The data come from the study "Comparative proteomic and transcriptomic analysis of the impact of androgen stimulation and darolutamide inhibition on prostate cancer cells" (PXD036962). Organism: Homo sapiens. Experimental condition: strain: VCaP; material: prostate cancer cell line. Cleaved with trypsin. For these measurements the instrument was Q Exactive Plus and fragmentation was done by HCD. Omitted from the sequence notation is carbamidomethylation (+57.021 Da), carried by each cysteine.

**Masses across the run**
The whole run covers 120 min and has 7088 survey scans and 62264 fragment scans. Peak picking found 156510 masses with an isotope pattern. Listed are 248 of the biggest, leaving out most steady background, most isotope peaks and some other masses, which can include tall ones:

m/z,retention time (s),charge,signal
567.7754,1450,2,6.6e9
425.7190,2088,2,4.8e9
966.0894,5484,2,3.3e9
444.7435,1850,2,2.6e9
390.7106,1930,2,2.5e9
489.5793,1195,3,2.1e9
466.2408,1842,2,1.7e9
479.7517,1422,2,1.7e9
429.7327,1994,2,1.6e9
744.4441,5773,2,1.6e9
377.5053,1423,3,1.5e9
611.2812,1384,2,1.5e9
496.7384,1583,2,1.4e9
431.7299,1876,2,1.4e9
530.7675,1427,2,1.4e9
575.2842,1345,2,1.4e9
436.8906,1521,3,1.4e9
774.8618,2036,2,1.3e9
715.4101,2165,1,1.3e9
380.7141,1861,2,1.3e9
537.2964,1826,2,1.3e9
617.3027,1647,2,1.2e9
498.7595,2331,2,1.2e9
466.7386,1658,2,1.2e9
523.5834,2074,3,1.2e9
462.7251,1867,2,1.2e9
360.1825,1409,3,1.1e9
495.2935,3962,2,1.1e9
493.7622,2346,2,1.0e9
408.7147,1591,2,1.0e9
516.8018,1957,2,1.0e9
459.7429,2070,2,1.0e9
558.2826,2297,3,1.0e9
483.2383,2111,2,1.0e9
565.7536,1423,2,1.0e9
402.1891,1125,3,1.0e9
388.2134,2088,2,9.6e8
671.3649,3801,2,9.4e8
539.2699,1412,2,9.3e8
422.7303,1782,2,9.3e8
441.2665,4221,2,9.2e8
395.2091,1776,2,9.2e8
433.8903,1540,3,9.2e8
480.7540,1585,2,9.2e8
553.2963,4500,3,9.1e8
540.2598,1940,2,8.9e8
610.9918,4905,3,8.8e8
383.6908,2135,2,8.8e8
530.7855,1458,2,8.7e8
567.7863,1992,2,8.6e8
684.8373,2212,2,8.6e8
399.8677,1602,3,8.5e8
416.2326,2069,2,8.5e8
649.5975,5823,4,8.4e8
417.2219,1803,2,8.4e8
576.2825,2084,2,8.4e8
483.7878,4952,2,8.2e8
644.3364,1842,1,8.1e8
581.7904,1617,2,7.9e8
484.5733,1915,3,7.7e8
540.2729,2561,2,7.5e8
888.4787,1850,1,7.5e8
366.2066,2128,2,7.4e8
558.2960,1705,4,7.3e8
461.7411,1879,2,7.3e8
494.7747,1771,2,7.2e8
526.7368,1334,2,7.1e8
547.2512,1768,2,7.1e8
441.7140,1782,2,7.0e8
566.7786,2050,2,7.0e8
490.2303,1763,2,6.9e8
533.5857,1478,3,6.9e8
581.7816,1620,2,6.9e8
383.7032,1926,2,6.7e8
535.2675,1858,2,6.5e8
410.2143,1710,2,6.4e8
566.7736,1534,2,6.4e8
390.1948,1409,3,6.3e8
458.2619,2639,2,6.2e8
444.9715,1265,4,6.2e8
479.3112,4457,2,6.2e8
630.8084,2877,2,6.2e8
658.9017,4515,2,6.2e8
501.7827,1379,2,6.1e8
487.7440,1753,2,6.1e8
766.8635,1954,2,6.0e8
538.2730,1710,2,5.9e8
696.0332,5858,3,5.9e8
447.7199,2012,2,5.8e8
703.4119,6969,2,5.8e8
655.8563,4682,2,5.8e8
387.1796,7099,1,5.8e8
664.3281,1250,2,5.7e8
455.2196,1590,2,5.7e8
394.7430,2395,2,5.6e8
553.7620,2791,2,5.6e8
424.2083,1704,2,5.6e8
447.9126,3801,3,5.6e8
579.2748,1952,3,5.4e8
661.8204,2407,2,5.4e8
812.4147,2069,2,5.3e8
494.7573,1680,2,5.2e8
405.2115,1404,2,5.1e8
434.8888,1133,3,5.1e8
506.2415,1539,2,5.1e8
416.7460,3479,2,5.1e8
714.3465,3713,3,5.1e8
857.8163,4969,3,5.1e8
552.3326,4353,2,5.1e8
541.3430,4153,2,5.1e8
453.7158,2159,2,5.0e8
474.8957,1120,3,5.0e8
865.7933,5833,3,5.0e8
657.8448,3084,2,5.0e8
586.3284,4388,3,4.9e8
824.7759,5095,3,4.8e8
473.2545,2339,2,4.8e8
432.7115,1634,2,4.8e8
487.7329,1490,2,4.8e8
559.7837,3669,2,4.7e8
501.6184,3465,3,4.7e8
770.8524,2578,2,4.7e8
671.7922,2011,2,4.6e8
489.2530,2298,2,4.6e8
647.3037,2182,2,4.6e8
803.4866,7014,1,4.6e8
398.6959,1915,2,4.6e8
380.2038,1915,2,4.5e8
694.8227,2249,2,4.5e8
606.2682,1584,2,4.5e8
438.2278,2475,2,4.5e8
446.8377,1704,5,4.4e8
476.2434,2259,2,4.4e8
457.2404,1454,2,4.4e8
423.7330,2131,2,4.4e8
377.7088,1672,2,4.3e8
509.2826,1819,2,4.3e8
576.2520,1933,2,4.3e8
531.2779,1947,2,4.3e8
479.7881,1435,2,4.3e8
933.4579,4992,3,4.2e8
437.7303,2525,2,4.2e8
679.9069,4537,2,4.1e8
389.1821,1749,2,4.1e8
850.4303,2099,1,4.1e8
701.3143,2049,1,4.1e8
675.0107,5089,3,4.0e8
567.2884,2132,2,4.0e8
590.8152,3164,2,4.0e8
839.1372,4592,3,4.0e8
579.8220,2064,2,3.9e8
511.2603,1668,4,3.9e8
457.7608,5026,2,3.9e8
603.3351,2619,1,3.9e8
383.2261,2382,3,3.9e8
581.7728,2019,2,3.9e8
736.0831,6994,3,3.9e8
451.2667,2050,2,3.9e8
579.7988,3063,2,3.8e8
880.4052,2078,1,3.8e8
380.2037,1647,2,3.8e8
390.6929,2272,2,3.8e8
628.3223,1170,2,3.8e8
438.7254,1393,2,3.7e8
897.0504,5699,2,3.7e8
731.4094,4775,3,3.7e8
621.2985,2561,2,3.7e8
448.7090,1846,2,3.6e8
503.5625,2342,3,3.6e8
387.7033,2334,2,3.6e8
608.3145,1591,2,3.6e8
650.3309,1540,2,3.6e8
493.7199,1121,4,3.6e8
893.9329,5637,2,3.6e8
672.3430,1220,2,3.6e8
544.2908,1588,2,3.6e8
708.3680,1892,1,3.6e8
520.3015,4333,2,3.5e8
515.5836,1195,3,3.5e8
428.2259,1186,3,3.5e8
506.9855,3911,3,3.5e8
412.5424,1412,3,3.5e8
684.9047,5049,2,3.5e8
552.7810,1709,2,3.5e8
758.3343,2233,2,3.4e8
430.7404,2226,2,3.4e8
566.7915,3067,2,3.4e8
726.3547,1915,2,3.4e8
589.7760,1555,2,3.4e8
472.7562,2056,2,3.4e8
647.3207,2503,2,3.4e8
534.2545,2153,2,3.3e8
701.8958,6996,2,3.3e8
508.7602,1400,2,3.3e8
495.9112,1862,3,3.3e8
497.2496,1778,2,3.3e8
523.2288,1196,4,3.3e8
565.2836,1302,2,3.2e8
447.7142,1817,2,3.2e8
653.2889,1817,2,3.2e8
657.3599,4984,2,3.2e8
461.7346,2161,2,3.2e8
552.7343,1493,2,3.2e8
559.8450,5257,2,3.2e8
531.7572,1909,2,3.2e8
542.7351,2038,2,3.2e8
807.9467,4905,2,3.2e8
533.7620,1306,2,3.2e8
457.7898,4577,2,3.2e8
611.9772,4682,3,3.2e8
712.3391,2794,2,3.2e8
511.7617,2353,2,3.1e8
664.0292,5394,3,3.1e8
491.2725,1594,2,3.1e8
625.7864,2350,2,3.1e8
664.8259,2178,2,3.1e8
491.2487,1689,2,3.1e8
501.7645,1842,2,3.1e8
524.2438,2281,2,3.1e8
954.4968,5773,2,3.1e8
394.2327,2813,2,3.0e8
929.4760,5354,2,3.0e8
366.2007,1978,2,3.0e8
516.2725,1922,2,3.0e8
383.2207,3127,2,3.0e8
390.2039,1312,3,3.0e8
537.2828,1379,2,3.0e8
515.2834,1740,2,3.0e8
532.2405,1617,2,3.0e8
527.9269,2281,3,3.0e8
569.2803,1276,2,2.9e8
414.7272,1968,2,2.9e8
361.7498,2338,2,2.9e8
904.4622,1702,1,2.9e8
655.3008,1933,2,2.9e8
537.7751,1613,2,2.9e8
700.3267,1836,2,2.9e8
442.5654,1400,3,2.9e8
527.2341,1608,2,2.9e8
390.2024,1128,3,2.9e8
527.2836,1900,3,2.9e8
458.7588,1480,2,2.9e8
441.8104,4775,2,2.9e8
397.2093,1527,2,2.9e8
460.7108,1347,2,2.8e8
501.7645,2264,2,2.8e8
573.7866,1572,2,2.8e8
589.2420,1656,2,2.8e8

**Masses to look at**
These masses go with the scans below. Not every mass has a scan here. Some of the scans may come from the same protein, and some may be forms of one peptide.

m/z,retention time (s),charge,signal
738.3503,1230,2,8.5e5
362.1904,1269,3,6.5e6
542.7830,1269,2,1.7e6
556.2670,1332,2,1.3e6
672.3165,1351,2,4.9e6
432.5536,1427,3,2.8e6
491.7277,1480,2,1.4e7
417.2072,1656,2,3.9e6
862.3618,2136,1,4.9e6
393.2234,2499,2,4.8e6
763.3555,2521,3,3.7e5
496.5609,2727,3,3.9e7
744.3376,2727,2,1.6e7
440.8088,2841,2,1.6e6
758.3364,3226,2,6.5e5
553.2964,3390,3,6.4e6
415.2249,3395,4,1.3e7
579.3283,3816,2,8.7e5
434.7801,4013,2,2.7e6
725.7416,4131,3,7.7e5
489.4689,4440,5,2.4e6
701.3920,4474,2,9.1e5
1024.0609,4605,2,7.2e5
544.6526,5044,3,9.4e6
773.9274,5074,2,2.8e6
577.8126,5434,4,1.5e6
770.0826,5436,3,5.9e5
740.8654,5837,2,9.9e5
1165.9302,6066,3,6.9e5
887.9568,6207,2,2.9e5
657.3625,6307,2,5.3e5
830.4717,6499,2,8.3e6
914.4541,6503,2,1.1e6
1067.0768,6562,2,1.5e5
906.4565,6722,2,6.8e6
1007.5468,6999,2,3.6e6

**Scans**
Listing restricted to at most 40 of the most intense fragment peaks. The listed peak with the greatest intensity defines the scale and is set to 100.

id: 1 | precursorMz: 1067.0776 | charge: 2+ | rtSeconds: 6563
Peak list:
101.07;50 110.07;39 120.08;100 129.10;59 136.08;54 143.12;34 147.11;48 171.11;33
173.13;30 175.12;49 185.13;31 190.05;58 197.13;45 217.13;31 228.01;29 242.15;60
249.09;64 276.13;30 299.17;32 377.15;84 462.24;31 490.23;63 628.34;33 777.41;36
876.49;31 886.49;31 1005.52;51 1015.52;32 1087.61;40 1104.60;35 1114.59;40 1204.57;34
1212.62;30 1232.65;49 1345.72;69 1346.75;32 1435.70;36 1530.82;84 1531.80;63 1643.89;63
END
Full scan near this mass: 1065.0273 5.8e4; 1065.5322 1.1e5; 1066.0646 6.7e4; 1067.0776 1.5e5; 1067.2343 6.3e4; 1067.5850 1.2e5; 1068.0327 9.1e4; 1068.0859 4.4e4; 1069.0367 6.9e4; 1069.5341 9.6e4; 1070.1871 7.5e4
Candidates, best first:
- TM(+15.99)QLLGQLQVEVENFVLR (prob. 0.99)
From: Vacuolar protein sorting-associated protein 52 homolog (VPS52, Q8N1B4)
Marked peaks: 101.07 imm. Q, 120.08 imm. F, 175.12 y1, 249.09 b2, 377.15 b3, 462.24 a4, 490.23 b4, 777.41 y6, 876.49 y7, 1005.52 y8, 1104.60 y9, 1232.65 y10, 1345.72 y11, 1530.82 y13, 1643.89 y14

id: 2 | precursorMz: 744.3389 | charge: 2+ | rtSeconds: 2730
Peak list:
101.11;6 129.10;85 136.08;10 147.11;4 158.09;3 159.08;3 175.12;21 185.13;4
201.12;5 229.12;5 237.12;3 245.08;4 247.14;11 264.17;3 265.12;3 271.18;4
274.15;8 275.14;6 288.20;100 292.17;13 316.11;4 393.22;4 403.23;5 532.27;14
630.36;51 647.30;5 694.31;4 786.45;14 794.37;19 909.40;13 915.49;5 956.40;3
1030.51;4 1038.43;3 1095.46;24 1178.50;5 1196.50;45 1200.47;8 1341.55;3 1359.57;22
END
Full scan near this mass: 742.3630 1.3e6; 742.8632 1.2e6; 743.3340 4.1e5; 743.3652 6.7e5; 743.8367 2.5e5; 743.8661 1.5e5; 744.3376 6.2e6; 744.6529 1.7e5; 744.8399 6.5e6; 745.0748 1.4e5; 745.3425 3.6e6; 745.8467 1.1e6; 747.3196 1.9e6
Candidates, best first:
- KYTGEDFDEDLR (prob. 0.99)
From: Cytoplasmic dynein 1 heavy chain 1 (DYNC1H1, Q14204)
Marked peaks: 101.11 a1, 136.08 imm. Y, 158.09 y1-NH3, 159.08 internal TG, 175.12 y1, 201.12 internal DL-CO, 229.12 internal DL, 237.12 internal YT-CO, 245.08 internal ED, 264.17 a2, 265.12 internal YT, 271.18 y2-NH3, 274.15 b2-H2O, 275.14 b2-NH3, 288.20 y2, 292.17 b2, 393.22 b3, 403.23 y3, 532.27 y4, 647.30 y5, 694.31 b6, 794.37 y6, 909.40 y7, 956.40 b8, 1038.43 y8, 1095.46 y9, 1178.50 y10-H2O, 1196.50 y10, 1200.47 b10, 1341.55 y11-H2O, 1359.57 y11

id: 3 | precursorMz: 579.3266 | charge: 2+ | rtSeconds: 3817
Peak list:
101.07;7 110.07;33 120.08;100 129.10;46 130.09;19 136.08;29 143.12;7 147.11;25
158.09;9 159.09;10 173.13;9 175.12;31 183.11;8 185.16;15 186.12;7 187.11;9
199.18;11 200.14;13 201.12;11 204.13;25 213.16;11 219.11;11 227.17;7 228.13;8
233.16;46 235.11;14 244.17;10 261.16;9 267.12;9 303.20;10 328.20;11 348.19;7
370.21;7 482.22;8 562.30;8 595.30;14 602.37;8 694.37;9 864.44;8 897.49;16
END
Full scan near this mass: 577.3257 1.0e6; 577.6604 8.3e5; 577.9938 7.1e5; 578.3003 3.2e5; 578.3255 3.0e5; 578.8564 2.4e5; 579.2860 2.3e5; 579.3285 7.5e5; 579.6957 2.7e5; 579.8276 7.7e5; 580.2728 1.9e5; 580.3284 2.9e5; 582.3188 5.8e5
Candidates, best first: none found

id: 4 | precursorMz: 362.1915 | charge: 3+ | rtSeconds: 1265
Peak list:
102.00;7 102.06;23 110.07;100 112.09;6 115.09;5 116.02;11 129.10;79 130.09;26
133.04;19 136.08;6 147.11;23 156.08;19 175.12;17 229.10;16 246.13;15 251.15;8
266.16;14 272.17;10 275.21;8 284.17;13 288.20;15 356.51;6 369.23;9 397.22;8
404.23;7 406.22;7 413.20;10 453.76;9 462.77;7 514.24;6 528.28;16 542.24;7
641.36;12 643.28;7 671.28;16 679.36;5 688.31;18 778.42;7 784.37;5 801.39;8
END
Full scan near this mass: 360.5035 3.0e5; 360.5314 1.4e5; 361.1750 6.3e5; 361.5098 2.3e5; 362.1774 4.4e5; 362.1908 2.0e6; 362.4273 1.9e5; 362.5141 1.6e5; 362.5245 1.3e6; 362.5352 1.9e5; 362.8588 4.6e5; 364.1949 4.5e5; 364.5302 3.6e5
Candidates, best first:
- CLREEIHK (prob. 0.99)
From: Transmembrane emp24 domain-containing protein 10 (TMED10, P49755)
Marked peaks: 102.06 imm. E, 110.07 imm. H, 112.09 imm. R-NH3, 129.10 y1-H2O, 130.09 y1-NH3, 133.04 a1, 147.11 y1, 246.13 a2, 251.15 internal IH, 266.16 y2-H2O, 284.17 y2, 356.51 p-NH3³⁺, 397.22 y6-H2O²⁺, 406.22 y6²⁺, 413.20 b3-NH3, 453.76 y7-H2O²⁺, 462.77 y7²⁺, 528.28 internal LREE, 542.24 b4-NH3, 671.28 b5-NH3, 688.31 b5, 784.37 b6-NH3, 801.39 b6

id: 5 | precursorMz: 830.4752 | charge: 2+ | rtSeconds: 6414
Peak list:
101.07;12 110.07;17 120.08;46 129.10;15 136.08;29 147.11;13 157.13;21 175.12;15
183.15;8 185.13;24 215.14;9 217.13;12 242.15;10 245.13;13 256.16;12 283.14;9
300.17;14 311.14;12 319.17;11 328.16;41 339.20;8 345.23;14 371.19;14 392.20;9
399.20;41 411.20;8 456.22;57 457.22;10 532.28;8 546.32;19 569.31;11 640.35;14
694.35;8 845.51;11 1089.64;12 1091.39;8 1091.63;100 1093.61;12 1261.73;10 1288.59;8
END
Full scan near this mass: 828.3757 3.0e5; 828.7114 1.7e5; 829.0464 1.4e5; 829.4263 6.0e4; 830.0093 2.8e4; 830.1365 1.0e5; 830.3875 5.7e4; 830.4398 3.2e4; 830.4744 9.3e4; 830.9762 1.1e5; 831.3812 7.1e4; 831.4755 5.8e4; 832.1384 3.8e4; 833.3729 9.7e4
Candidates, best first:
- (+27.99)-WLAGLPLQLAHLGSR (prob. 0.90)
From: Testis-expressed protein 10 (TEX10, Q9NXF1)
Marked peaks: 101.07 imm. Q, 110.07 imm. H, 157.13 internal LA-CO, 175.12 y1, 185.13 internal LA, 242.15 internal LQ, 300.17 a2, 319.17 y3, 328.16 b2, 339.20 internal PLQ, 399.20 b3, 456.22 b4, 546.32 y10²⁺, 640.35 y6, 1091.63 b10, 1261.73 y12

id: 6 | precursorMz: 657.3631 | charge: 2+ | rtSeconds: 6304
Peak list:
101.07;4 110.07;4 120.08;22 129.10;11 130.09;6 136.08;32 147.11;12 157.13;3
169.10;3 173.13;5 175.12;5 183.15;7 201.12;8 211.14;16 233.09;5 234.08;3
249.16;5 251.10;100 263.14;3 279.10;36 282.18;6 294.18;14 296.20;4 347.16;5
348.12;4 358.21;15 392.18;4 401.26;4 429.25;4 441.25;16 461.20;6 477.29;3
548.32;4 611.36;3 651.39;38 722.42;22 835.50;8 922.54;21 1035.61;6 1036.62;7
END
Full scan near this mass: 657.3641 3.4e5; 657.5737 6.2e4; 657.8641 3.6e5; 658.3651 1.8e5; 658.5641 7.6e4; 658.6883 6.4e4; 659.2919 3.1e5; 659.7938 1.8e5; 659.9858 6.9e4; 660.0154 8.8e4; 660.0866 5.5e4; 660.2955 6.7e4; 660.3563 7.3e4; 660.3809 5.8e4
Candidates, best first:
- N(+0.98)YLSLAPLFFK (prob. 0.98)
From: AP-3 complex subunit delta-1 (AP3D1, O14617)
Marked peaks: 120.08 imm. F, 129.10 y1-H2O, 130.09 y1-NH3, 136.08 imm. Y, 147.11 y1, 169.10 internal AP, 173.13 internal LS-CO, 183.15 internal PL-CO, 201.12 internal LS, 211.14 internal PL, 251.10 a2, 279.10 b2, 282.18 internal LAP, 294.18 y2, 358.21 internal PLF, 392.18 b3, 429.25 internal APLF, 441.25 y3, 461.20 b4-H2O, 651.39 y5, 722.42 y6, 835.50 y7, 922.54 y8

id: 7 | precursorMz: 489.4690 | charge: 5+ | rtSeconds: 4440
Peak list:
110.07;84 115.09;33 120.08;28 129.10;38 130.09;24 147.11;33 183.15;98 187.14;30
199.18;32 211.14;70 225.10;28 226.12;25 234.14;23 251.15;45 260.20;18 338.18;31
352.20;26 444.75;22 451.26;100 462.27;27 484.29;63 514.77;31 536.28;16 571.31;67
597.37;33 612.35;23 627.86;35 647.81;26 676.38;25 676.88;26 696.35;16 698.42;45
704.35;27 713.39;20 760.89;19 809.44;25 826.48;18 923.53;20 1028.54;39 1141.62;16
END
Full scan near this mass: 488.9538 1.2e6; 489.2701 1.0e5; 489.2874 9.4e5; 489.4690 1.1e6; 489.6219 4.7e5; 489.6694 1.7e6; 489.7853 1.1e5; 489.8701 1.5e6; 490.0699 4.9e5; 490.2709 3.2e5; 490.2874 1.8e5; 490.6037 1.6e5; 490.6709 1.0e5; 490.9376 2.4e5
Candidates, best first:
- TLHTTASNW(+31.99)LHLIPQTLSHLK (prob. 0.80)
- other (prob. 0.20)
From: Cytoplasmic dynein 1 heavy chain 1 (DYNC1H1, Q14204), if the peptide is right
Marked peaks: 110.07 imm. H, 129.10 y1-H2O, 130.09 y1-NH3, 147.11 y1, 187.14 a2, 260.20 y2, 338.18 internal LSH, 352.20 b3, 462.27 y8²⁺, 484.29 y4, 536.28 b5-H2O, 597.37 y5, 647.81 b11²⁺, 698.42 y6, 704.35 b12²⁺, 760.89 b13²⁺, 826.48 y7, 923.53 y8

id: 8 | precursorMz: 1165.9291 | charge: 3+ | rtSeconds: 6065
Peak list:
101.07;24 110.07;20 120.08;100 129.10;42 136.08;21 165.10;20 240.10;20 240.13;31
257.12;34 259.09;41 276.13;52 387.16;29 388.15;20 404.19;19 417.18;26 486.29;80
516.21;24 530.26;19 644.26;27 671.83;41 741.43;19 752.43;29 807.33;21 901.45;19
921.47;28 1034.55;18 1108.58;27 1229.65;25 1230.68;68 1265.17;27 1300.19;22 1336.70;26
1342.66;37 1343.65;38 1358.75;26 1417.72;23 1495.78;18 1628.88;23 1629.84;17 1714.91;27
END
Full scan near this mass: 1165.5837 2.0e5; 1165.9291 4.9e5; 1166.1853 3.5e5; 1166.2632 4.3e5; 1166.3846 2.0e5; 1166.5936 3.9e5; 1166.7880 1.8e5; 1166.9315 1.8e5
Candidates, best first:
- EEFQQYAAALQAGMEIGWLKPVIGSQYPLEK as its M+1 isotope (prob. 0.55)
- EEFQQYAAALQ(+0.98)AGMEIGWLKPVIGSQYPLEK (prob. 0.35)
From: Quinone oxidoreductase (CRYZ, Q08257)
Marked peaks (top candidate): 101.07 imm. Q, 120.08 imm. F, 129.10 y1-H2O, 136.08 imm. Y, 257.12 internal QQ, 259.09 b2, 276.13 internal FQ, 388.15 b3-H2O, 404.19 internal FQQ, 486.29 y4, 516.21 b4-H2O, 644.26 b5-H2O, 807.33 b6-H2O, 921.47 y8, 1034.55 y9, 1108.58 y20²⁺, 1230.68 y11, 1300.19 y24²⁺, 1358.75 y12

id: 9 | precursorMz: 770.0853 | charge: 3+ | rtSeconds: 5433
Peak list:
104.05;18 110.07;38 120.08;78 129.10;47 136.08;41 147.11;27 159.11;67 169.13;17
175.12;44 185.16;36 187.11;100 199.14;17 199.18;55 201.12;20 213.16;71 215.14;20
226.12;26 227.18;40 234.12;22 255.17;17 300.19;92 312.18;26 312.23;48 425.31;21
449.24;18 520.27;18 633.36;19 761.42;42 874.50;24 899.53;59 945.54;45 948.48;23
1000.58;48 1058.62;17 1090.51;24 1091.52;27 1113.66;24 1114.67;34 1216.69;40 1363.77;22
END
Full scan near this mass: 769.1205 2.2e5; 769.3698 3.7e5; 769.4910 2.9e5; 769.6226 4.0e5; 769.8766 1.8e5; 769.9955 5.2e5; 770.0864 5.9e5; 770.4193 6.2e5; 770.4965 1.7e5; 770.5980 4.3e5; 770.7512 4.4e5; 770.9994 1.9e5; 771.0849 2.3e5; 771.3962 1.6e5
Candidates, best first:
- SVLIMDGASAFGTIAIQLAHHR (prob. 0.90)
From: Quinone oxidoreductase-like protein 1 (CRYZL1, O95825)
Marked peaks: 104.05 imm. M, 110.07 imm. H, 120.08 imm. F, 159.11 a2, 175.12 y1, 185.16 internal VL-CO, 187.11 b2, 199.18 internal LI-CO, 213.16 internal VL, 215.14 internal TI, 227.18 internal LI, 300.19 b3, 312.18 y2, 449.24 y3, 520.27 y4, 633.36 y5, 761.42 y6, 874.50 y7, 945.54 y8, 948.48 y18²⁺, 1058.62 y9, 1216.69 y11, 1363.77 y12

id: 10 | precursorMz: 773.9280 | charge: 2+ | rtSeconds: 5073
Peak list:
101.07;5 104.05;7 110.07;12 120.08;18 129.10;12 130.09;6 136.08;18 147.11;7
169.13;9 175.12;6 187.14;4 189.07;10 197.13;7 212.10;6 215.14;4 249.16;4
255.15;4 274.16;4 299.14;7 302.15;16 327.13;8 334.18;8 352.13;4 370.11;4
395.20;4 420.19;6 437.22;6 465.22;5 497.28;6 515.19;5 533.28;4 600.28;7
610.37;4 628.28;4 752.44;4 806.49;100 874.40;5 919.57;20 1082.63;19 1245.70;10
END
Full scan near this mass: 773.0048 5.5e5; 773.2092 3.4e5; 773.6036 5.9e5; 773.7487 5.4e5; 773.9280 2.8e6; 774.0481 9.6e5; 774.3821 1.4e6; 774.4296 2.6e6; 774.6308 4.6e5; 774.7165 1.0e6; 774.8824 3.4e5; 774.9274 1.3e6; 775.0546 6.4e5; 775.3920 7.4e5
Candidates, best first:
- MGIYYIPVLGPAPR (prob. 0.99)
From: Nucleolar protein 10 (NOL10, Q9BSC4)
Marked peaks: 104.05 imm. M, 136.08 imm. Y, 169.13 internal PV-CO, 175.12 y1, 189.07 b2, 197.13 internal PV, 255.15 y2-NH3, 274.16 a3, 299.14 internal YY-CO, 302.15 b3, 327.13 internal YY, 334.18 internal GIY, 437.22 a4, 465.22 b4, 497.28 y5, 600.28 a5, 628.28 b5, 806.49 y8, 919.57 y9, 1082.63 y10, 1245.70 y11

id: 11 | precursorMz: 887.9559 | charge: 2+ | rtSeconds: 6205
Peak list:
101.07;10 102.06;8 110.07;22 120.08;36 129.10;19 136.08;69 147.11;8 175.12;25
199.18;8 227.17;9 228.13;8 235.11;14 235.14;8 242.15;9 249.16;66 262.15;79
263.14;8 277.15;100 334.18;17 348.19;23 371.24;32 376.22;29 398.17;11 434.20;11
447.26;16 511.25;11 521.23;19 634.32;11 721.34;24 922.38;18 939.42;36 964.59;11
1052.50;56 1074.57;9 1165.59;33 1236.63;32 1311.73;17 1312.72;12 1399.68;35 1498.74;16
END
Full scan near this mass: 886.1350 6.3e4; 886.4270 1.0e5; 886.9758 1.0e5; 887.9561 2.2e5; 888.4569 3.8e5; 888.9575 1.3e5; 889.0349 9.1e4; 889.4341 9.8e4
Candidates, best first:
- YLVYAILW(+31.99)SLSGDSR (prob. 0.90)
From: Cytoplasmic dynein 1 heavy chain 1 (DYNC1H1, Q14204)
Marked peaks: 136.08 imm. Y, 175.12 y1, 199.18 internal IL-CO, 227.17 internal IL, 235.11 internal YA, 235.14 internal VY-CO, 249.16 a2, 262.15 y2, 263.14 internal VY, 277.15 b2, 334.18 internal VYA, 348.19 internal YAI, 376.22 b3, 434.20 y4, 521.23 y5, 634.32 y6, 721.34 y7, 922.38 y8-NH3, 939.42 y8, 1052.50 y9, 1165.59 y10, 1236.63 y11, 1399.68 y12, 1498.74 y13

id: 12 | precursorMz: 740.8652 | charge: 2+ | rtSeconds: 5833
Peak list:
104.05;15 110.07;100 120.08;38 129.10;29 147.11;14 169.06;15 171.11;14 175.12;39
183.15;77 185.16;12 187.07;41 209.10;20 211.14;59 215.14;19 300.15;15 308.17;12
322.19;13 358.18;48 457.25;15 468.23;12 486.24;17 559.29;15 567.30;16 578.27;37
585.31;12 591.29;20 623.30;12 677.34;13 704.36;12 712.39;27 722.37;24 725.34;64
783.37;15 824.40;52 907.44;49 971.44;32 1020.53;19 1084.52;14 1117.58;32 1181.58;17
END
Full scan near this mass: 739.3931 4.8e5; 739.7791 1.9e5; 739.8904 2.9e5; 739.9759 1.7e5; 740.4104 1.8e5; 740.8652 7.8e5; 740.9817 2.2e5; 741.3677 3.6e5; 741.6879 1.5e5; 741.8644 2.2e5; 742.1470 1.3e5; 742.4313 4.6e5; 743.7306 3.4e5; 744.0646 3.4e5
Candidates, best first:
- EGLPLM(+15.99)VFANW(+31.99)R (prob. 0.85)
- other (prob. 0.15)
From: Acetyl-CoA carboxylase 1 (ACACA, Q13085)
Marked peaks: 104.05 imm. M, 120.08 imm. F, 169.06 b2-H2O, 175.12 y1, 187.07 b2, 300.15 b3, 358.18 internal PLM(+15.99), 457.25 internal PLM(+15.99)V, 559.29 y9-CH4SO²⁺, 578.27 y4, 591.29 y9²⁺, 725.34 y5, 824.40 y6, 907.44 y7-CH4SO, 971.44 y7, 1020.53 y8-CH4SO, 1084.52 y8, 1117.58 y9-CH4SO, 1181.58 y9

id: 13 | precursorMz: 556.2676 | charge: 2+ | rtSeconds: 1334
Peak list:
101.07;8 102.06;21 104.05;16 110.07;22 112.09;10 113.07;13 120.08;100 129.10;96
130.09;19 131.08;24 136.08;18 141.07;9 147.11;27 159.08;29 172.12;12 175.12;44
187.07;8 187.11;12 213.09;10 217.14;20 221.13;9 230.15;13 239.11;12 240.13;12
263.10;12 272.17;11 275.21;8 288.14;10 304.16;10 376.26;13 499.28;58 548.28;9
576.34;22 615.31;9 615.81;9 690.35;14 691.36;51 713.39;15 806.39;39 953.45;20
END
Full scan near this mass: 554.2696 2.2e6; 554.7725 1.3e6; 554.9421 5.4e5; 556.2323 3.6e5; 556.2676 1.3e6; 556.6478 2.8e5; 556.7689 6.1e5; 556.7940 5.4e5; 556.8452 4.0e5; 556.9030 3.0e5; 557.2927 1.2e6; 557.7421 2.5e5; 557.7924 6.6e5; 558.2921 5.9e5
Candidates, best first:
- GTFDN(+0.98)AETKK (prob. 0.99)
From: Cytoplasmic dynein 1 heavy chain 1 (DYNC1H1, Q14204)
Marked peaks: 102.06 imm. E, 120.08 imm. F, 129.10 y1-H2O, 130.09 y1-NH3, 131.08 a2, 141.07 b2-H2O, 147.11 y1, 159.08 b2, 187.07 internal N(+0.98)A, 230.15 internal TK, 263.10 internal FD, 275.21 y2, 288.14 b3-H2O, 376.26 y3, 576.34 y5, 691.36 y6, 806.39 y7, 953.45 y8

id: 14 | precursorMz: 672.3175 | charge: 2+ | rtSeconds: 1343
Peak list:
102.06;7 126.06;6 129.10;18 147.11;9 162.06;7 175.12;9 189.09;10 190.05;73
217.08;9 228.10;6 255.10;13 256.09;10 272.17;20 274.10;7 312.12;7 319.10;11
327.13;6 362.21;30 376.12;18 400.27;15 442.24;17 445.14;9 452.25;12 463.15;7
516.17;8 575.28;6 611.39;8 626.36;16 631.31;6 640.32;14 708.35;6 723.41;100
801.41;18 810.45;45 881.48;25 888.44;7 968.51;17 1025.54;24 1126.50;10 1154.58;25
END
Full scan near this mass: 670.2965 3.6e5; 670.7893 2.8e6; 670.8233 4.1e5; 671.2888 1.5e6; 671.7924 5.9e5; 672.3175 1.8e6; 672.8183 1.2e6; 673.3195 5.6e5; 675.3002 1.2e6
Candidates, best first:
- (+42.01)-M(+15.99)EGSASPPEKPR (prob. 0.99)
From: Proton-coupled folate transporter (SLC46A1, Q96NT5)
Marked peaks: 102.06 imm. E, 162.06 a1, 175.12 y1, 190.05 b1, 255.10 b2-CH4SO, 256.09 internal EGS-H2O, 272.17 y2, 274.10 internal EGS, 312.12 b3-CH4SO, 319.10 b2, 362.21 y6²⁺, 376.12 b3, 400.27 y3, 445.14 b4-H2O, 452.25 internal PPEK, 463.15 b4, 516.17 b5-H2O, 626.36 y5, 640.32 p-CH4SO²⁺, 723.41 y6, 810.45 y7, 881.48 y8, 968.51 y9, 1025.54 y10, 1154.58 y11

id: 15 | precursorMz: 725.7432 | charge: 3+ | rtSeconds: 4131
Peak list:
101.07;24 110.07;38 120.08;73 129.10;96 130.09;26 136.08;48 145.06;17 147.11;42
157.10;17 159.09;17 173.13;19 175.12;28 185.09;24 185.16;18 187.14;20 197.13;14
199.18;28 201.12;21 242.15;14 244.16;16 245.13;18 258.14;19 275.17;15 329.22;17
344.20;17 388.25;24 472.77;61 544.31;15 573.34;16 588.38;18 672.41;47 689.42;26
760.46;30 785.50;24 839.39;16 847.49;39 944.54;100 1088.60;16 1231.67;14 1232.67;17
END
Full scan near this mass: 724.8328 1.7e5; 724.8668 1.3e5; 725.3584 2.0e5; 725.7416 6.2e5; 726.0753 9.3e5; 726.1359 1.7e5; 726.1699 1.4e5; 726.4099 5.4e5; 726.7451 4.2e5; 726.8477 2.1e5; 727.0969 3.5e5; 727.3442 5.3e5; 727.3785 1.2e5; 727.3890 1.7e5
Candidates, best first:
- KLSPFVLSAGSGSPSATSILQK (prob. 0.99)
From: Synergin gamma (SYNRG, Q9UMZ2)
Marked peaks: 101.07 imm. Q, 120.08 imm. F, 129.10 y1-H2O, 130.09 y1-NH3, 145.06 internal GS, 147.11 y1, 157.10 internal SP-CO, 173.13 internal LS-CO, 185.09 internal SP, 201.12 internal LS, 242.15 internal LQ, 245.13 internal PF, 258.14 y2-NH3, 275.17 y2, 329.22 b3, 344.20 internal PFV, 388.25 y3, 472.77 y9²⁺, 544.31 b11²⁺, 573.34 b5, 588.38 y5, 672.41 b6, 689.42 y6, 760.46 y7, 785.50 b7, 847.49 y8, 944.54 y9, 1088.60 y11, 1231.67 b13, 1232.67 y13

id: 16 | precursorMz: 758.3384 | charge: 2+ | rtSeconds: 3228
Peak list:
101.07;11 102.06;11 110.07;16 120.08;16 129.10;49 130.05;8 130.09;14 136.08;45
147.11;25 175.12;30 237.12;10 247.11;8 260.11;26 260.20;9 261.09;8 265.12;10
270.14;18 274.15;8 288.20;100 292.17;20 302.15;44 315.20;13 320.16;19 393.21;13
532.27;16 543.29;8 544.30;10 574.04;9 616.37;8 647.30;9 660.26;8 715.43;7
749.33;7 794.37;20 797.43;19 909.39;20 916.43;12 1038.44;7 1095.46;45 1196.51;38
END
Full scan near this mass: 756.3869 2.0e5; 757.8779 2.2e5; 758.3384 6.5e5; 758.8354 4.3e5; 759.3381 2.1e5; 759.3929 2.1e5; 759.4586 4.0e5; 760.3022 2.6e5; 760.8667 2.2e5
Candidates, best first:
- (+27.99)-KYTGEDFDEDLR (prob. 0.40)
- K(+27.99)YTGEDFDEDLR (prob. 0.15)
- other (prob. 0.45)
From: Cytoplasmic dynein 1 heavy chain 1 (DYNC1H1, Q14204), if the peptide is right
Marked peaks (top candidate): 102.06 imm. E, 120.08 imm. F, 129.10 a1, 136.08 imm. Y, 175.12 y1, 237.12 internal YT-CO, 247.11 internal YT-H2O, 265.12 internal YT, 288.20 y2, 292.17 a2, 302.15 b2-H2O, 320.16 b2, 393.21 a3, 532.27 y4, 647.30 y5, 749.33 p-H2O²⁺, 794.37 y6, 909.39 y7, 1038.44 y8, 1095.46 y9, 1196.51 y10

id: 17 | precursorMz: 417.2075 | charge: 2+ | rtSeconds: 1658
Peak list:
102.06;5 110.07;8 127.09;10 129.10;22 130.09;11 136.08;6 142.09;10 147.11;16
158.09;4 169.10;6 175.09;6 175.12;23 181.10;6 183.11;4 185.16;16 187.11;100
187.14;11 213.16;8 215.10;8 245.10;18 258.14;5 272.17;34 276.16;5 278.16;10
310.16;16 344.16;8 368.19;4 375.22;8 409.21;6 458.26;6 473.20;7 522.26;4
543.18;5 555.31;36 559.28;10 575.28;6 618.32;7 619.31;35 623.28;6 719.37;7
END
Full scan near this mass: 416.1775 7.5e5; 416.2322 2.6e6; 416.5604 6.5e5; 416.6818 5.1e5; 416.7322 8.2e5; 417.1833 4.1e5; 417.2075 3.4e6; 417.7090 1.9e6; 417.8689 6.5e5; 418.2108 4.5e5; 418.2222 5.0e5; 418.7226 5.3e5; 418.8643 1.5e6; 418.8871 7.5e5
Candidates, best first:
- DVPM(+15.99)VEK (prob. 0.99)
From: AP-3 complex subunit delta-1 (AP3D1, O14617)
Marked peaks: 102.06 imm. E, 129.10 y1-H2O, 130.09 y1-NH3, 147.11 y1, 187.11 a2, 215.10 b2, 258.14 y2-H2O, 276.16 y2, 278.16 y5-CH4SO²⁺, 310.16 y5²⁺, 344.16 internal VPM(+15.99), 375.22 y3, 458.26 y4-CH4SO, 473.20 internal PM(+15.99)VE, 522.26 y4, 555.31 y5-CH4SO, 619.31 y5

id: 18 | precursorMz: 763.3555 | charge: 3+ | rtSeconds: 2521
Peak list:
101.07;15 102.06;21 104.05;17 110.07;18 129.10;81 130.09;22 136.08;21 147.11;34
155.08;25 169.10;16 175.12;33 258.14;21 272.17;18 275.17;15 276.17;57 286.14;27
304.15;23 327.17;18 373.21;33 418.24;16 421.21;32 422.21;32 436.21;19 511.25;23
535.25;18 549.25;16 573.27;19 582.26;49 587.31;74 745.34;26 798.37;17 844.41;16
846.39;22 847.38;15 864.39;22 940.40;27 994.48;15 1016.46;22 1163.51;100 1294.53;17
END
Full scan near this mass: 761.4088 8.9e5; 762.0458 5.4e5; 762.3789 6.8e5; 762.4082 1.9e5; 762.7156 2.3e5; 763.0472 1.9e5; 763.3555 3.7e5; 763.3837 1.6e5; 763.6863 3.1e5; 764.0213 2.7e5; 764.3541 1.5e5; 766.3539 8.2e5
Candidates, best first:
- LGPSGANSGGPVMPSDYQHSSSR (prob. 0.90)
From: Cyclin-dependent kinase 19 (CDK19, Q9BWU1)
Marked peaks: 101.07 imm. Q, 104.05 imm. M, 110.07 imm. H, 136.08 imm. Y, 175.12 y1, 436.21 y4, 573.27 y5, 582.26 y10²⁺, 798.37 b10, 846.39 y16²⁺, 847.38 y7-NH3, 864.39 y7, 994.48 b12, 1163.51 y10, 1294.53 y11

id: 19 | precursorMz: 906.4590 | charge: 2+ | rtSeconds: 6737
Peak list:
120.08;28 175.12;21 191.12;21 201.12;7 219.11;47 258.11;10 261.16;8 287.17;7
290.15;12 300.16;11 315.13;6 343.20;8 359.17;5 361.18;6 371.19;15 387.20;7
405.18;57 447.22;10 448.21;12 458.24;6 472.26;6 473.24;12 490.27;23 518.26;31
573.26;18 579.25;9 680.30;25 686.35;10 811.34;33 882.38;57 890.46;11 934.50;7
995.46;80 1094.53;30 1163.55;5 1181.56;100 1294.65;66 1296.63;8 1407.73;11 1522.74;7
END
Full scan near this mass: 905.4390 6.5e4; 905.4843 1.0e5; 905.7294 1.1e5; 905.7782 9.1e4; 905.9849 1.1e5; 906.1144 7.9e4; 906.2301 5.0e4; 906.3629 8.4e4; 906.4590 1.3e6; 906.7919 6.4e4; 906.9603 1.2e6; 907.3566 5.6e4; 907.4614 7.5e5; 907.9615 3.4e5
Candidates, best first:
- FAADIISVLAMTMSGER (prob. 0.99)
From: 26S proteasome non-ATPase regulatory subunit 2 (PSMD2, Q13200)
Marked peaks: 120.08 imm. F, 175.12 y1, 191.12 a2, 201.12 internal IS, 219.11 b2, 258.11 internal AAD, 290.15 b3, 300.16 internal ADI, 361.18 y3, 371.19 internal AADI, 405.18 b4, 448.21 y4, 490.27 a5, 518.26 b5, 579.25 y5, 680.30 y6, 811.34 y7, 882.38 y8, 995.46 y9, 1094.53 y10, 1163.55 y11-H2O, 1181.56 y11, 1294.65 y12, 1407.73 y13

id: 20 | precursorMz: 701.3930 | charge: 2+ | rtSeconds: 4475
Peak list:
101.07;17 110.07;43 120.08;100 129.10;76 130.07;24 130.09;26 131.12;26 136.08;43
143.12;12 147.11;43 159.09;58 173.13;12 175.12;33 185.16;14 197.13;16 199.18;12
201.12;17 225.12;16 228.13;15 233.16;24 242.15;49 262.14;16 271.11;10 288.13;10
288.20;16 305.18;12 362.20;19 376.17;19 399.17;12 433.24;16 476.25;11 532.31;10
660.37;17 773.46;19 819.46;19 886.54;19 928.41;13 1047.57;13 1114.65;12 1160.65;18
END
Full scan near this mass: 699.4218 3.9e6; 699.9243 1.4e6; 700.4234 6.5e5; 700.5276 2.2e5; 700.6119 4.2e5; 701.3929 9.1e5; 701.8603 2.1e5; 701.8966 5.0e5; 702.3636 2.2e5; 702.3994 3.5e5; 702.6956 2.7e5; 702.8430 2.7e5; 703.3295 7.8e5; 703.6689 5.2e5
Candidates, best first:
- WTEVLLNIASQK (prob. 0.99)
From: Probable E3 ubiquitin-protein ligase HERC1 (HERC1, Q15751)
Marked peaks: 101.07 imm. Q, 129.10 y1-H2O, 130.09 y1-NH3, 147.11 y1, 159.09 imm. W, 288.13 b2, 362.20 y3, 399.17 b3-H2O, 433.24 y4, 660.37 y6, 773.46 y7, 886.54 y8, 1114.65 y10

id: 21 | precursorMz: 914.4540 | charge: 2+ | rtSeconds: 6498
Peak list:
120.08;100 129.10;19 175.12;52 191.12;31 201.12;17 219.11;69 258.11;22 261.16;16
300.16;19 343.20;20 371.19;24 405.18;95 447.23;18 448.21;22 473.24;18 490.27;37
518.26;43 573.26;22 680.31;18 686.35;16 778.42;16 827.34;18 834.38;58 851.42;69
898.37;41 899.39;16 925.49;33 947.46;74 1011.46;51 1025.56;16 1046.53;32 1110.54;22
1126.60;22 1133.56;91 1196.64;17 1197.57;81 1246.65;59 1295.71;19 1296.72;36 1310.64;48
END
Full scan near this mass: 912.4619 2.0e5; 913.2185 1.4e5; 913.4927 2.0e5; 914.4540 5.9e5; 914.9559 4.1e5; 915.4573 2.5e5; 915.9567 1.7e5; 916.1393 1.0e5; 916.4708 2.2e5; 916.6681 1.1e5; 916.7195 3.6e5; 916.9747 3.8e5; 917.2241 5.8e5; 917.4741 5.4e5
Compared with scan 19, this peptide measures about 15.99 Da heavier. Shared peaks include that scan's b2, b4, b5, y1, y4 and y6. Shifted by that mass: scan 19's y7 to 827.34, y8 to 898.37, y9 to 1011.46, y10 to 1110.54, y11 to 1197.57.
Candidates, best first:
- FAADIISVLAM(+15.99)TMSGER (prob. 0.90)
- FAADIISVLAMTM(+15.99)SGER (prob. 0.05)
From: 26S proteasome non-ATPase regulatory subunit 2 (PSMD2, Q13200)
Marked peaks (top candidate): 120.08 imm. F, 175.12 y1, 191.12 a2, 201.12 internal IS, 219.11 b2, 258.11 internal AAD, 300.16 internal ADI, 371.19 internal AADI, 405.18 b4, 448.21 y4, 490.27 a5, 518.26 b5, 680.31 y6, 827.34 y7, 834.38 y8-CH4SO, 898.37 y8, 947.46 y9-CH4SO, 1011.46 y9, 1046.53 y10-CH4SO, 1110.54 y10, 1133.56 y11-CH4SO, 1197.57 y11, 1246.65 y12-CH4SO, 1310.64 y12

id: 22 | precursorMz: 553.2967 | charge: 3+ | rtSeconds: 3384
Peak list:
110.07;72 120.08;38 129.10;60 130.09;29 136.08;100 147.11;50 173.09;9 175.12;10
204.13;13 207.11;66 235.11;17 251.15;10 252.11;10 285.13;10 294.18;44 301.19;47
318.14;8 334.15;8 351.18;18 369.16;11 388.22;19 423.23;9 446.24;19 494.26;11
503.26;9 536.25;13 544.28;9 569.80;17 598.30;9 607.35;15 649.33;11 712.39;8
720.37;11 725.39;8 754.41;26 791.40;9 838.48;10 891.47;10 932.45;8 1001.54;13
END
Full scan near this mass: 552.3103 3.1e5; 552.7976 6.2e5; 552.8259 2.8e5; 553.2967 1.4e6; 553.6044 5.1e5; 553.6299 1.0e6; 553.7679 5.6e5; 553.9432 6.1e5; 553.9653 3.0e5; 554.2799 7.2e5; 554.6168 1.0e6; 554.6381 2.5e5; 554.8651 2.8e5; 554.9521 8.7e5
Candidates, best first:
- AYTALHYLSHLSPGK (prob. 0.99)
From: Quinone oxidoreductase-like protein 1 (CRYZL1, O95825)
Marked peaks: 110.07 imm. H, 129.10 y1-H2O, 130.09 y1-NH3, 136.08 imm. Y, 147.11 y1, 173.09 internal TA, 204.13 y2, 207.11 a2, 235.11 b2, 251.15 internal LH, 301.19 y3, 318.14 b3-H2O, 388.22 y4, 423.23 internal TALH, 569.80 y10²⁺, 712.39 y13²⁺, 725.39 y7, 838.48 y8, 1001.54 y9

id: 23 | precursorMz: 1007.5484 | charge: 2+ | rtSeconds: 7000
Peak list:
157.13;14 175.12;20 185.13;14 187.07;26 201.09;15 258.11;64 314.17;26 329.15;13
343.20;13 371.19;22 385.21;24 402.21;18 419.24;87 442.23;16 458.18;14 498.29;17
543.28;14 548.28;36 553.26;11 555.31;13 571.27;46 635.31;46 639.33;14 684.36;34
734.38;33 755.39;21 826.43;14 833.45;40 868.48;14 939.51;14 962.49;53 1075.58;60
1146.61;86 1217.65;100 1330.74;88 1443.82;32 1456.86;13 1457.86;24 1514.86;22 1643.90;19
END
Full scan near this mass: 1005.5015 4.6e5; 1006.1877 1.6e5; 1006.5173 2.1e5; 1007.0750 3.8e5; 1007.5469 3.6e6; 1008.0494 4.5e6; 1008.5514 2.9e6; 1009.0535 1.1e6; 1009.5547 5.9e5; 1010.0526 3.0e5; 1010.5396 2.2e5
Candidates, best first:
- GEAIEAILAALEVVSEPFR (prob. 0.99)
From: 26S proteasome non-ATPase regulatory subunit 2 (PSMD2, Q13200)
Marked peaks: 157.13 internal AI-CO, 175.12 y1, 185.13 internal AI, 187.07 b2, 201.09 internal EA, 258.11 b3, 314.17 internal EAI, 343.20 a4, 371.19 b4, 385.21 internal AIEA, 402.21 y3-NH3, 419.24 y3, 543.28 a6, 548.28 y4, 553.26 b6-H2O, 571.27 b6, 635.31 y5, 684.36 b7, 734.38 y6, 833.45 y7, 868.48 b9, 939.51 b10, 962.49 y8, 1075.58 y9, 1146.61 y10, 1217.65 y11, 1330.74 y12, 1443.82 y13, 1514.86 y14, 1643.90 y15

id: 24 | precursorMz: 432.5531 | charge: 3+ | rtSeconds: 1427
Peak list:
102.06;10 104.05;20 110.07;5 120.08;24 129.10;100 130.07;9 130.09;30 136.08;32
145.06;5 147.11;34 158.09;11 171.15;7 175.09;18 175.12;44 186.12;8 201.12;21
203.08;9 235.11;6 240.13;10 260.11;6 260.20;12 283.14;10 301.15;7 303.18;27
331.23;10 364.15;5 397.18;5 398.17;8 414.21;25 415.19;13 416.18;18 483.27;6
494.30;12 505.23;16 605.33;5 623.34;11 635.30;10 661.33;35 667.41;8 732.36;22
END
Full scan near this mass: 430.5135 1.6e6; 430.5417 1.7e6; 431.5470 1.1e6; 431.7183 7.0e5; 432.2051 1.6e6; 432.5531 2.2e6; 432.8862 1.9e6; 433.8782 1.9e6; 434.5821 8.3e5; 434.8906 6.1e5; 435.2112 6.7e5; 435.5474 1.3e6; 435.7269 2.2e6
Candidates, best first:
- DGKDEKEYALK (prob. 0.99)
From: Cyclin-dependent kinase 19 (CDK19, Q9BWU1)
Marked peaks: 102.06 imm. E, 129.10 y1-H2O, 130.09 y1-NH3, 136.08 imm. Y, 145.06 a2, 147.11 y1, 260.20 y2, 283.14 b3-H2O, 301.15 b3, 331.23 y3, 364.15 internal EYA, 398.17 b4-H2O, 416.18 b4, 494.30 y4, 605.33 y5-H2O, 623.34 y5

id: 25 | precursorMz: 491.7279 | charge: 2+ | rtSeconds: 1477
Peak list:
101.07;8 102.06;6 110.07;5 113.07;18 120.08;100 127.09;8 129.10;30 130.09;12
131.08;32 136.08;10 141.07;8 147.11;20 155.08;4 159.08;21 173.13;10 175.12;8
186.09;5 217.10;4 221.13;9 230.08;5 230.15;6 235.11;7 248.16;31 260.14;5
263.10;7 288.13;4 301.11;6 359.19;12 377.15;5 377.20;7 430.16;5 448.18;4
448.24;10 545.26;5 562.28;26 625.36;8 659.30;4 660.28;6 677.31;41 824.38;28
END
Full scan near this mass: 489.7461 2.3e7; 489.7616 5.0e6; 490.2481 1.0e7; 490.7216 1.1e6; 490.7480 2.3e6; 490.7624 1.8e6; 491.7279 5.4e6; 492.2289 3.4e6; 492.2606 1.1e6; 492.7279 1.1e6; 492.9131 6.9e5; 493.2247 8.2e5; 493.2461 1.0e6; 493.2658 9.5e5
Compared with scan 13, the neutral mass is about 129.08 Da lighter. Recurring here: that scan's b2 and y1. Moved by the same mass: that scan's y6 to 562.28 (y5 here), y7 to 677.31 (y6 here), y8 to 824.38 (y7 here).
Candidates, best first:
- GTFDNAETK (prob. 0.99)
From: Cytoplasmic dynein 1 heavy chain 1 (DYNC1H1, Q14204)
Marked peaks: 102.06 imm. E, 120.08 imm. F, 129.10 y1-H2O, 130.09 y1-NH3, 131.08 a2, 141.07 b2-H2O, 147.11 y1, 159.08 b2, 186.09 internal NA, 230.08 internal DN, 230.15 y2-H2O, 235.11 internal FD-CO, 248.16 y2, 263.10 internal FD, 288.13 b3-H2O, 301.11 internal DNA, 359.19 y3-H2O, 377.15 internal FDN, 377.20 y3, 430.16 internal DNAE, 448.18 internal FDNA, 448.24 y4, 545.26 y5-NH3, 562.28 y5, 659.30 y6-H2O, 660.28 y6-NH3, 677.31 y6, 824.38 y7

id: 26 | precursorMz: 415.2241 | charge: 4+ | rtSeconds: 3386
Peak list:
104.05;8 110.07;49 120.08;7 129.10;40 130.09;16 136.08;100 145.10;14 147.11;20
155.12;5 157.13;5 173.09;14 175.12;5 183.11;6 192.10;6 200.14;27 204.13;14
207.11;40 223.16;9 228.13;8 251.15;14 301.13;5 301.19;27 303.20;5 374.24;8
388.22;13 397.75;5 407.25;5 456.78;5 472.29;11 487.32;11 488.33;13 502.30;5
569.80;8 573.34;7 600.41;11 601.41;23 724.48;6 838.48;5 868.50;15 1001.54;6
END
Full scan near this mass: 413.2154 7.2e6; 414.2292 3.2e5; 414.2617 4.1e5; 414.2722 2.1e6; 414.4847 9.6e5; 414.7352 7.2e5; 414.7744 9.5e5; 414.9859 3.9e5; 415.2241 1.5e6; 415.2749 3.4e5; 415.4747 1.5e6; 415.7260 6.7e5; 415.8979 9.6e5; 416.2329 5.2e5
Same neutral mass as scan 22, at another charge and at about the same time. The peaks in common include that scan's y1, y2, y3, y4, y8, y9 and y10²⁺.
Candidates, best first:
- AYTALHYLSHLSPGK (prob. 0.98)
From: Quinone oxidoreductase-like protein 1 (CRYZL1, O95825)
Marked peaks: 110.07 imm. H, 129.10 y1-H2O, 130.09 y1-NH3, 136.08 imm. Y, 145.10 internal TA-CO, 147.11 y1, 173.09 internal TA, 204.13 y2, 207.11 a2, 223.16 internal LH-CO, 251.15 internal LH, 301.19 y3, 388.22 y4, 569.80 y10²⁺, 838.48 y8, 1001.54 y9

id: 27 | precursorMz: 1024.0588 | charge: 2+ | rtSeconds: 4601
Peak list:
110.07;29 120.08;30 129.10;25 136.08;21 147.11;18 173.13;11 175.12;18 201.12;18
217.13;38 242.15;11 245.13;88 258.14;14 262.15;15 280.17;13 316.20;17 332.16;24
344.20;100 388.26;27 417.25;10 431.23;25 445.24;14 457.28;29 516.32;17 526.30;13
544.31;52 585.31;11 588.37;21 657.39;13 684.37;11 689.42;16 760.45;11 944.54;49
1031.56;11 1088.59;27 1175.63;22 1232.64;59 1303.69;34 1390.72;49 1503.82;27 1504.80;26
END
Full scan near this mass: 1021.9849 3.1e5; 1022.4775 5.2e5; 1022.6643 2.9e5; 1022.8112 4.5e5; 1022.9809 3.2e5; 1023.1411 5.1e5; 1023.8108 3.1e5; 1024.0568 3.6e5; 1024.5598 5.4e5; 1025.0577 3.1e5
Compared with scan 15, the neutral mass is about 128.10 Da lighter. Recurring here: that scan's y1, y3, y5, y6, y7, y9, y11 and y13. Shifted by that mass: that scan's b5 to 445.24 (b4 here), b6 to 544.31 (b5 here), b7 to 657.39 (b6 here).
Candidates, best first:
- LSPFVLSAGSGSPSATSILQK (prob. 0.99)
From: Synergin gamma (SYNRG, Q9UMZ2)
Marked peaks: 120.08 imm. F, 129.10 y1-H2O, 147.11 y1, 173.13 a2, 201.12 b2, 217.13 internal PF-CO, 242.15 internal LQ, 245.13 internal PF, 258.14 y2-NH3, 280.17 b3-H2O, 332.16 internal SPF, 344.20 internal PFV, 388.26 y3, 417.25 a4, 431.23 internal SPFV, 445.24 b4, 457.28 internal PFVL, 516.32 a5, 526.30 b5-H2O, 544.31 b5, 588.37 y5, 657.39 b6, 689.42 y6, 760.45 y7, 944.54 y9, 1031.56 y10, 1088.59 y11, 1175.63 y12, 1232.64 y13, 1303.69 y14, 1390.72 y15, 1503.82 y16

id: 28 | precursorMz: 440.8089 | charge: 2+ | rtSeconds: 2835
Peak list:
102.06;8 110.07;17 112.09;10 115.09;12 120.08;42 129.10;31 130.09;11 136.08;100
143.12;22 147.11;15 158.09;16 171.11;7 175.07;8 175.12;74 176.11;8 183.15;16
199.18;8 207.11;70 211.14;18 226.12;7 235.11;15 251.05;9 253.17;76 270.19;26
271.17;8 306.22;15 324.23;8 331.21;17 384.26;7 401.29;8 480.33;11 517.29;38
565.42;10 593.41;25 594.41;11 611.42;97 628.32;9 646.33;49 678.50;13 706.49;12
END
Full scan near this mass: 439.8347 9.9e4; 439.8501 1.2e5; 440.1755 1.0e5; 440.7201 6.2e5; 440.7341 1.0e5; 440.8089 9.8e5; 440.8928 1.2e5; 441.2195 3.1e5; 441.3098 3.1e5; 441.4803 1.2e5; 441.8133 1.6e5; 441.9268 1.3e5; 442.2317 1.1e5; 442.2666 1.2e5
Candidates, best first:
- LRPIILR (prob. 0.90)
From: Protein phosphatase 1 regulatory subunit 3D (PPP1R3D, O95685)
Marked peaks: 112.09 imm. R-NH3, 158.09 y1-NH3, 175.12 y1, 183.15 internal PI-CO, 211.14 internal PI, 253.17 b2-NH3, 270.19 b2, 306.22 y5²⁺, 324.23 internal PII, 384.26 y6²⁺, 401.29 y3, 480.33 b4, 565.42 a5, 593.41 b5, 611.42 y5, 678.50 a6, 706.49 b6

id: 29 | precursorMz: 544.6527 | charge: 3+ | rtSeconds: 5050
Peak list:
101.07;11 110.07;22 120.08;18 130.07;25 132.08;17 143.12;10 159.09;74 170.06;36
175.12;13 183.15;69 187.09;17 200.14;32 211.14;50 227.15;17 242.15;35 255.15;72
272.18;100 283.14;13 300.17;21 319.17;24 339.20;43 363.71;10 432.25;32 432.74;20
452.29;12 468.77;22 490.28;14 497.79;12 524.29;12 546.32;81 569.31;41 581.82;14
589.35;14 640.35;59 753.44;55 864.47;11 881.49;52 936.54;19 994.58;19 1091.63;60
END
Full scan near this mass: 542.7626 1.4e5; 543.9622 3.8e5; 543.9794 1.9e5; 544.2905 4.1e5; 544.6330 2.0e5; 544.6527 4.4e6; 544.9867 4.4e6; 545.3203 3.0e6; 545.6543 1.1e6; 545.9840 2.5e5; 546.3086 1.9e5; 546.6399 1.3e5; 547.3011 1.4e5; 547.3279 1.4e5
Against scan 5, the neutral mass is about 28.00 Da lighter. Recurring here: scan 5's y1, y3, y6 and y10²⁺. Moved by the same mass: that scan's b2 to 300.17.
Candidates, best first:
- WLAGLPLQLAHLGSR (prob. 0.99)
From: Testis-expressed protein 10 (TEX10, Q9NXF1)
Marked peaks: 101.07 imm. Q, 110.07 imm. H, 159.09 imm. W, 175.12 y1, 183.15 internal LP-CO, 211.14 internal LP, 242.15 internal LQ, 272.18 a2, 300.17 b2, 319.17 y3, 339.20 internal PLQ, 432.25 y4, 432.74 y8-NH3²⁺, 452.29 internal LPLQ, 497.79 y9²⁺, 546.32 y10²⁺, 569.31 y5, 640.35 y6, 753.44 y7, 864.47 y8-NH3, 881.49 y8, 994.58 y9, 1091.63 y10

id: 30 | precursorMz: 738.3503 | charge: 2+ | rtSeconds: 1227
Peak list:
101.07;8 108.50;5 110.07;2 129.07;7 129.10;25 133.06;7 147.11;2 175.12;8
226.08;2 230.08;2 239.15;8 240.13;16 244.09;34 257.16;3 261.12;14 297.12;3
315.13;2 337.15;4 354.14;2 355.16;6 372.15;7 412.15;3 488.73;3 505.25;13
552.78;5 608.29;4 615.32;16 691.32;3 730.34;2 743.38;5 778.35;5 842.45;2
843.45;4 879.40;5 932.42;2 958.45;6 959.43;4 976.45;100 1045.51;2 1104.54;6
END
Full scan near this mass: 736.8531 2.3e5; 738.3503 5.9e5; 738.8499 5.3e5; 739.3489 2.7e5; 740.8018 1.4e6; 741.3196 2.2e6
Candidates, best first:
- GADQKPTSADCAVR (prob. 0.99)
From: SURP and G-patch domain-containing protein 2 (SUGP2, Q8IX01)
Marked peaks: 101.07 a2, 129.07 b2, 175.12 y1, 226.08 b3-H2O, 244.09 b3, 257.16 y2-NH3, 315.13 internal ADQ, 354.14 b4-H2O, 372.15 b4, 488.73 y9²⁺, 505.25 y4, 552.78 y10²⁺, 608.29 y11-NH3²⁺, 691.32 y6, 778.35 y7, 879.40 y8, 959.43 y9-NH3, 976.45 y9, 1104.54 y10

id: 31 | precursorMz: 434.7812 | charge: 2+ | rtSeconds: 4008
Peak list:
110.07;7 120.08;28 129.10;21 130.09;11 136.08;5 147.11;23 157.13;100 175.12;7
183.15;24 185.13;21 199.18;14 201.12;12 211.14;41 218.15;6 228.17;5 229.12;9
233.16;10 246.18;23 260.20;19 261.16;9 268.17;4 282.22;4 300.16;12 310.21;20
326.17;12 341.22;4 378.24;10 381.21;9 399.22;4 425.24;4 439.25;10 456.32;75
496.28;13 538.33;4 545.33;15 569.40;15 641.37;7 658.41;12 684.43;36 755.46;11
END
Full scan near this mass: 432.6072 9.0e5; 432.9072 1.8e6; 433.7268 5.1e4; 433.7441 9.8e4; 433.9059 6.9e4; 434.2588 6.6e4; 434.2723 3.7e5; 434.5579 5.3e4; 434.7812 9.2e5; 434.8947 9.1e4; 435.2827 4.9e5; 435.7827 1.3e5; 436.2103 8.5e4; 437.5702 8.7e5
Candidates, best first:
- IPLGLDLK (prob. 0.95)
From: SURP and G-patch domain-containing protein 2 (SUGP2, Q8IX01)
Marked peaks: 129.10 y1-H2O, 130.09 y1-NH3, 147.11 y1, 183.15 a2, 211.14 b2, 260.20 y2, 268.17 internal PLG, 378.24 y7²⁺, 399.22 internal LGLD, 496.28 internal PLGLD, 545.33 y5, 658.41 y6, 755.46 y7
Probably mixed in: ALDIPLVK (2+), giving 185.13 b2, 246.18 y2, 300.16 b3, 456.32 y4, 569.40 y5, 684.43 y6

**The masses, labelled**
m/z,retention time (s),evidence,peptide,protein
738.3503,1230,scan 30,GADQKPTSADCAVR,SUGP2
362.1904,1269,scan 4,CLREEIHK,TMED10
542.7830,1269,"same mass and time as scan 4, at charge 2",CLREEIHK,TMED10
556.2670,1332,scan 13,GTFDN(+0.98)AETKK,DYNC1H1
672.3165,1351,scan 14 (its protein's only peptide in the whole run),(+42.01)-M(+15.99)EGSASPPEKPR,SLC46A1 (rests on one peptide)
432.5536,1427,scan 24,DGKDEKEYALK,CDK19
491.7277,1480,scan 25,GTFDNAETK,DYNC1H1
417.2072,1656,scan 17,DVPM(+15.99)VEK,AP3D1
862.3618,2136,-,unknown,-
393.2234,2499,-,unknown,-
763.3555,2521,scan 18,LGPSGANSGGPVMPSDYQHSSSR,CDK19
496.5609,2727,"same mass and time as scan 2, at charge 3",KYTGEDFDEDLR,DYNC1H1
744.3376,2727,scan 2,KYTGEDFDEDLR,DYNC1H1
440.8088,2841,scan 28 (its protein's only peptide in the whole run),LRPIILR,PPP1R3D (rests on one peptide)
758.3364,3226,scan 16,(+27.99)-KYTGEDFDEDLR (only a guess),"DYNC1H1, if the peptide is right"
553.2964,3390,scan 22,AYTALHYLSHLSPGK,CRYZL1
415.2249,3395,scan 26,AYTALHYLSHLSPGK,CRYZL1
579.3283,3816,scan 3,unknown,-
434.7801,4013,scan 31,IPLGLDLK,SUGP2
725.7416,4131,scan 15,KLSPFVLSAGSGSPSATSILQK,SYNRG
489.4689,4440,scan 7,TLHTTASNW(+31.99)LHLIPQTLSHLK (uncertain),"DYNC1H1, if the peptide is right"
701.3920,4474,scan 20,WTEVLLNIASQK,HERC1
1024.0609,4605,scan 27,LSPFVLSAGSGSPSATSILQK,SYNRG
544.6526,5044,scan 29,WLAGLPLQLAHLGSR,TEX10
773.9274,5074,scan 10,MGIYYIPVLGPAPR,NOL10
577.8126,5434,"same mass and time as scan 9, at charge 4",SVLIMDGASAFGTIAIQLAHHR,CRYZL1
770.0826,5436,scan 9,SVLIMDGASAFGTIAIQLAHHR,CRYZL1
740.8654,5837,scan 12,EGLPLM(+15.99)VFANW(+31.99)R,ACACA
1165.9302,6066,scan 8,EEFQQYAAALQAGMEIGWLKPVIGSQYPLEK as its M+1 isotope (uncertain),CRYZ
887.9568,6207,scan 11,YLVYAILW(+31.99)SLSGDSR,DYNC1H1
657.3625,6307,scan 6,N(+0.98)YLSLAPLFFK,AP3D1
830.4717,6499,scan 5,(+27.99)-WLAGLPLQLAHLGSR,TEX10
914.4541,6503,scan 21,FAADIISVLAM(+15.99)TMSGER (site uncertain),PSMD2
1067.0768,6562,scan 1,TM(+15.99)QLLGQLQVEVENFVLR,VPS52
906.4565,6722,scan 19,FAADIISVLAMTMSGER,PSMD2
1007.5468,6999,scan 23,GEAIEAILAALEVVSEPFR,PSMD2

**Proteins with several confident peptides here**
- Scans 2, 11, 13 and 25: 4 peptides of Cytoplasmic dynein 1 heavy chain 1 (DYNC1H1, Q14204). These scans cover residues 1091-1100, 2493-2507 and 2966-2977 of its 4646 residues. Scans 7 and 16 may belong here too.
- Scans 6 and 17: 2 peptides of AP-3 complex subunit delta-1 (AP3D1, O14617). These scans cover residues 217-227 and 833-839 of its 1153 residues.
- Scans 9, 22 and 26: 2 peptides of Quinone oxidoreductase-like protein 1 (CRYZL1, O95825). These scans cover residues 132-168 of its 349 residues.
- Scans 15 and 27: 2 peptides of Synergin gamma (SYNRG, Q9UMZ2). These scans cover residues 907-928 of its 1314 residues.
- Scans 18 and 24: 2 peptides of Cyclin-dependent kinase 19 (CDK19, Q9BWU1). These scans cover residues 42-52 and 442-464 of its 502 residues.
- Scans 19, 21 and 23: 2 peptides of 26S proteasome non-ATPase regulatory subunit 2 (PSMD2, Q13200). These scans cover residues 121-137 and 570-588 of its 908 residues.
- Scans 30 and 31: 2 peptides of SURP and G-patch domain-containing protein 2 (SUGP2, Q8IX01). These scans cover residues 298-305 and 646-659 of its 1082 residues.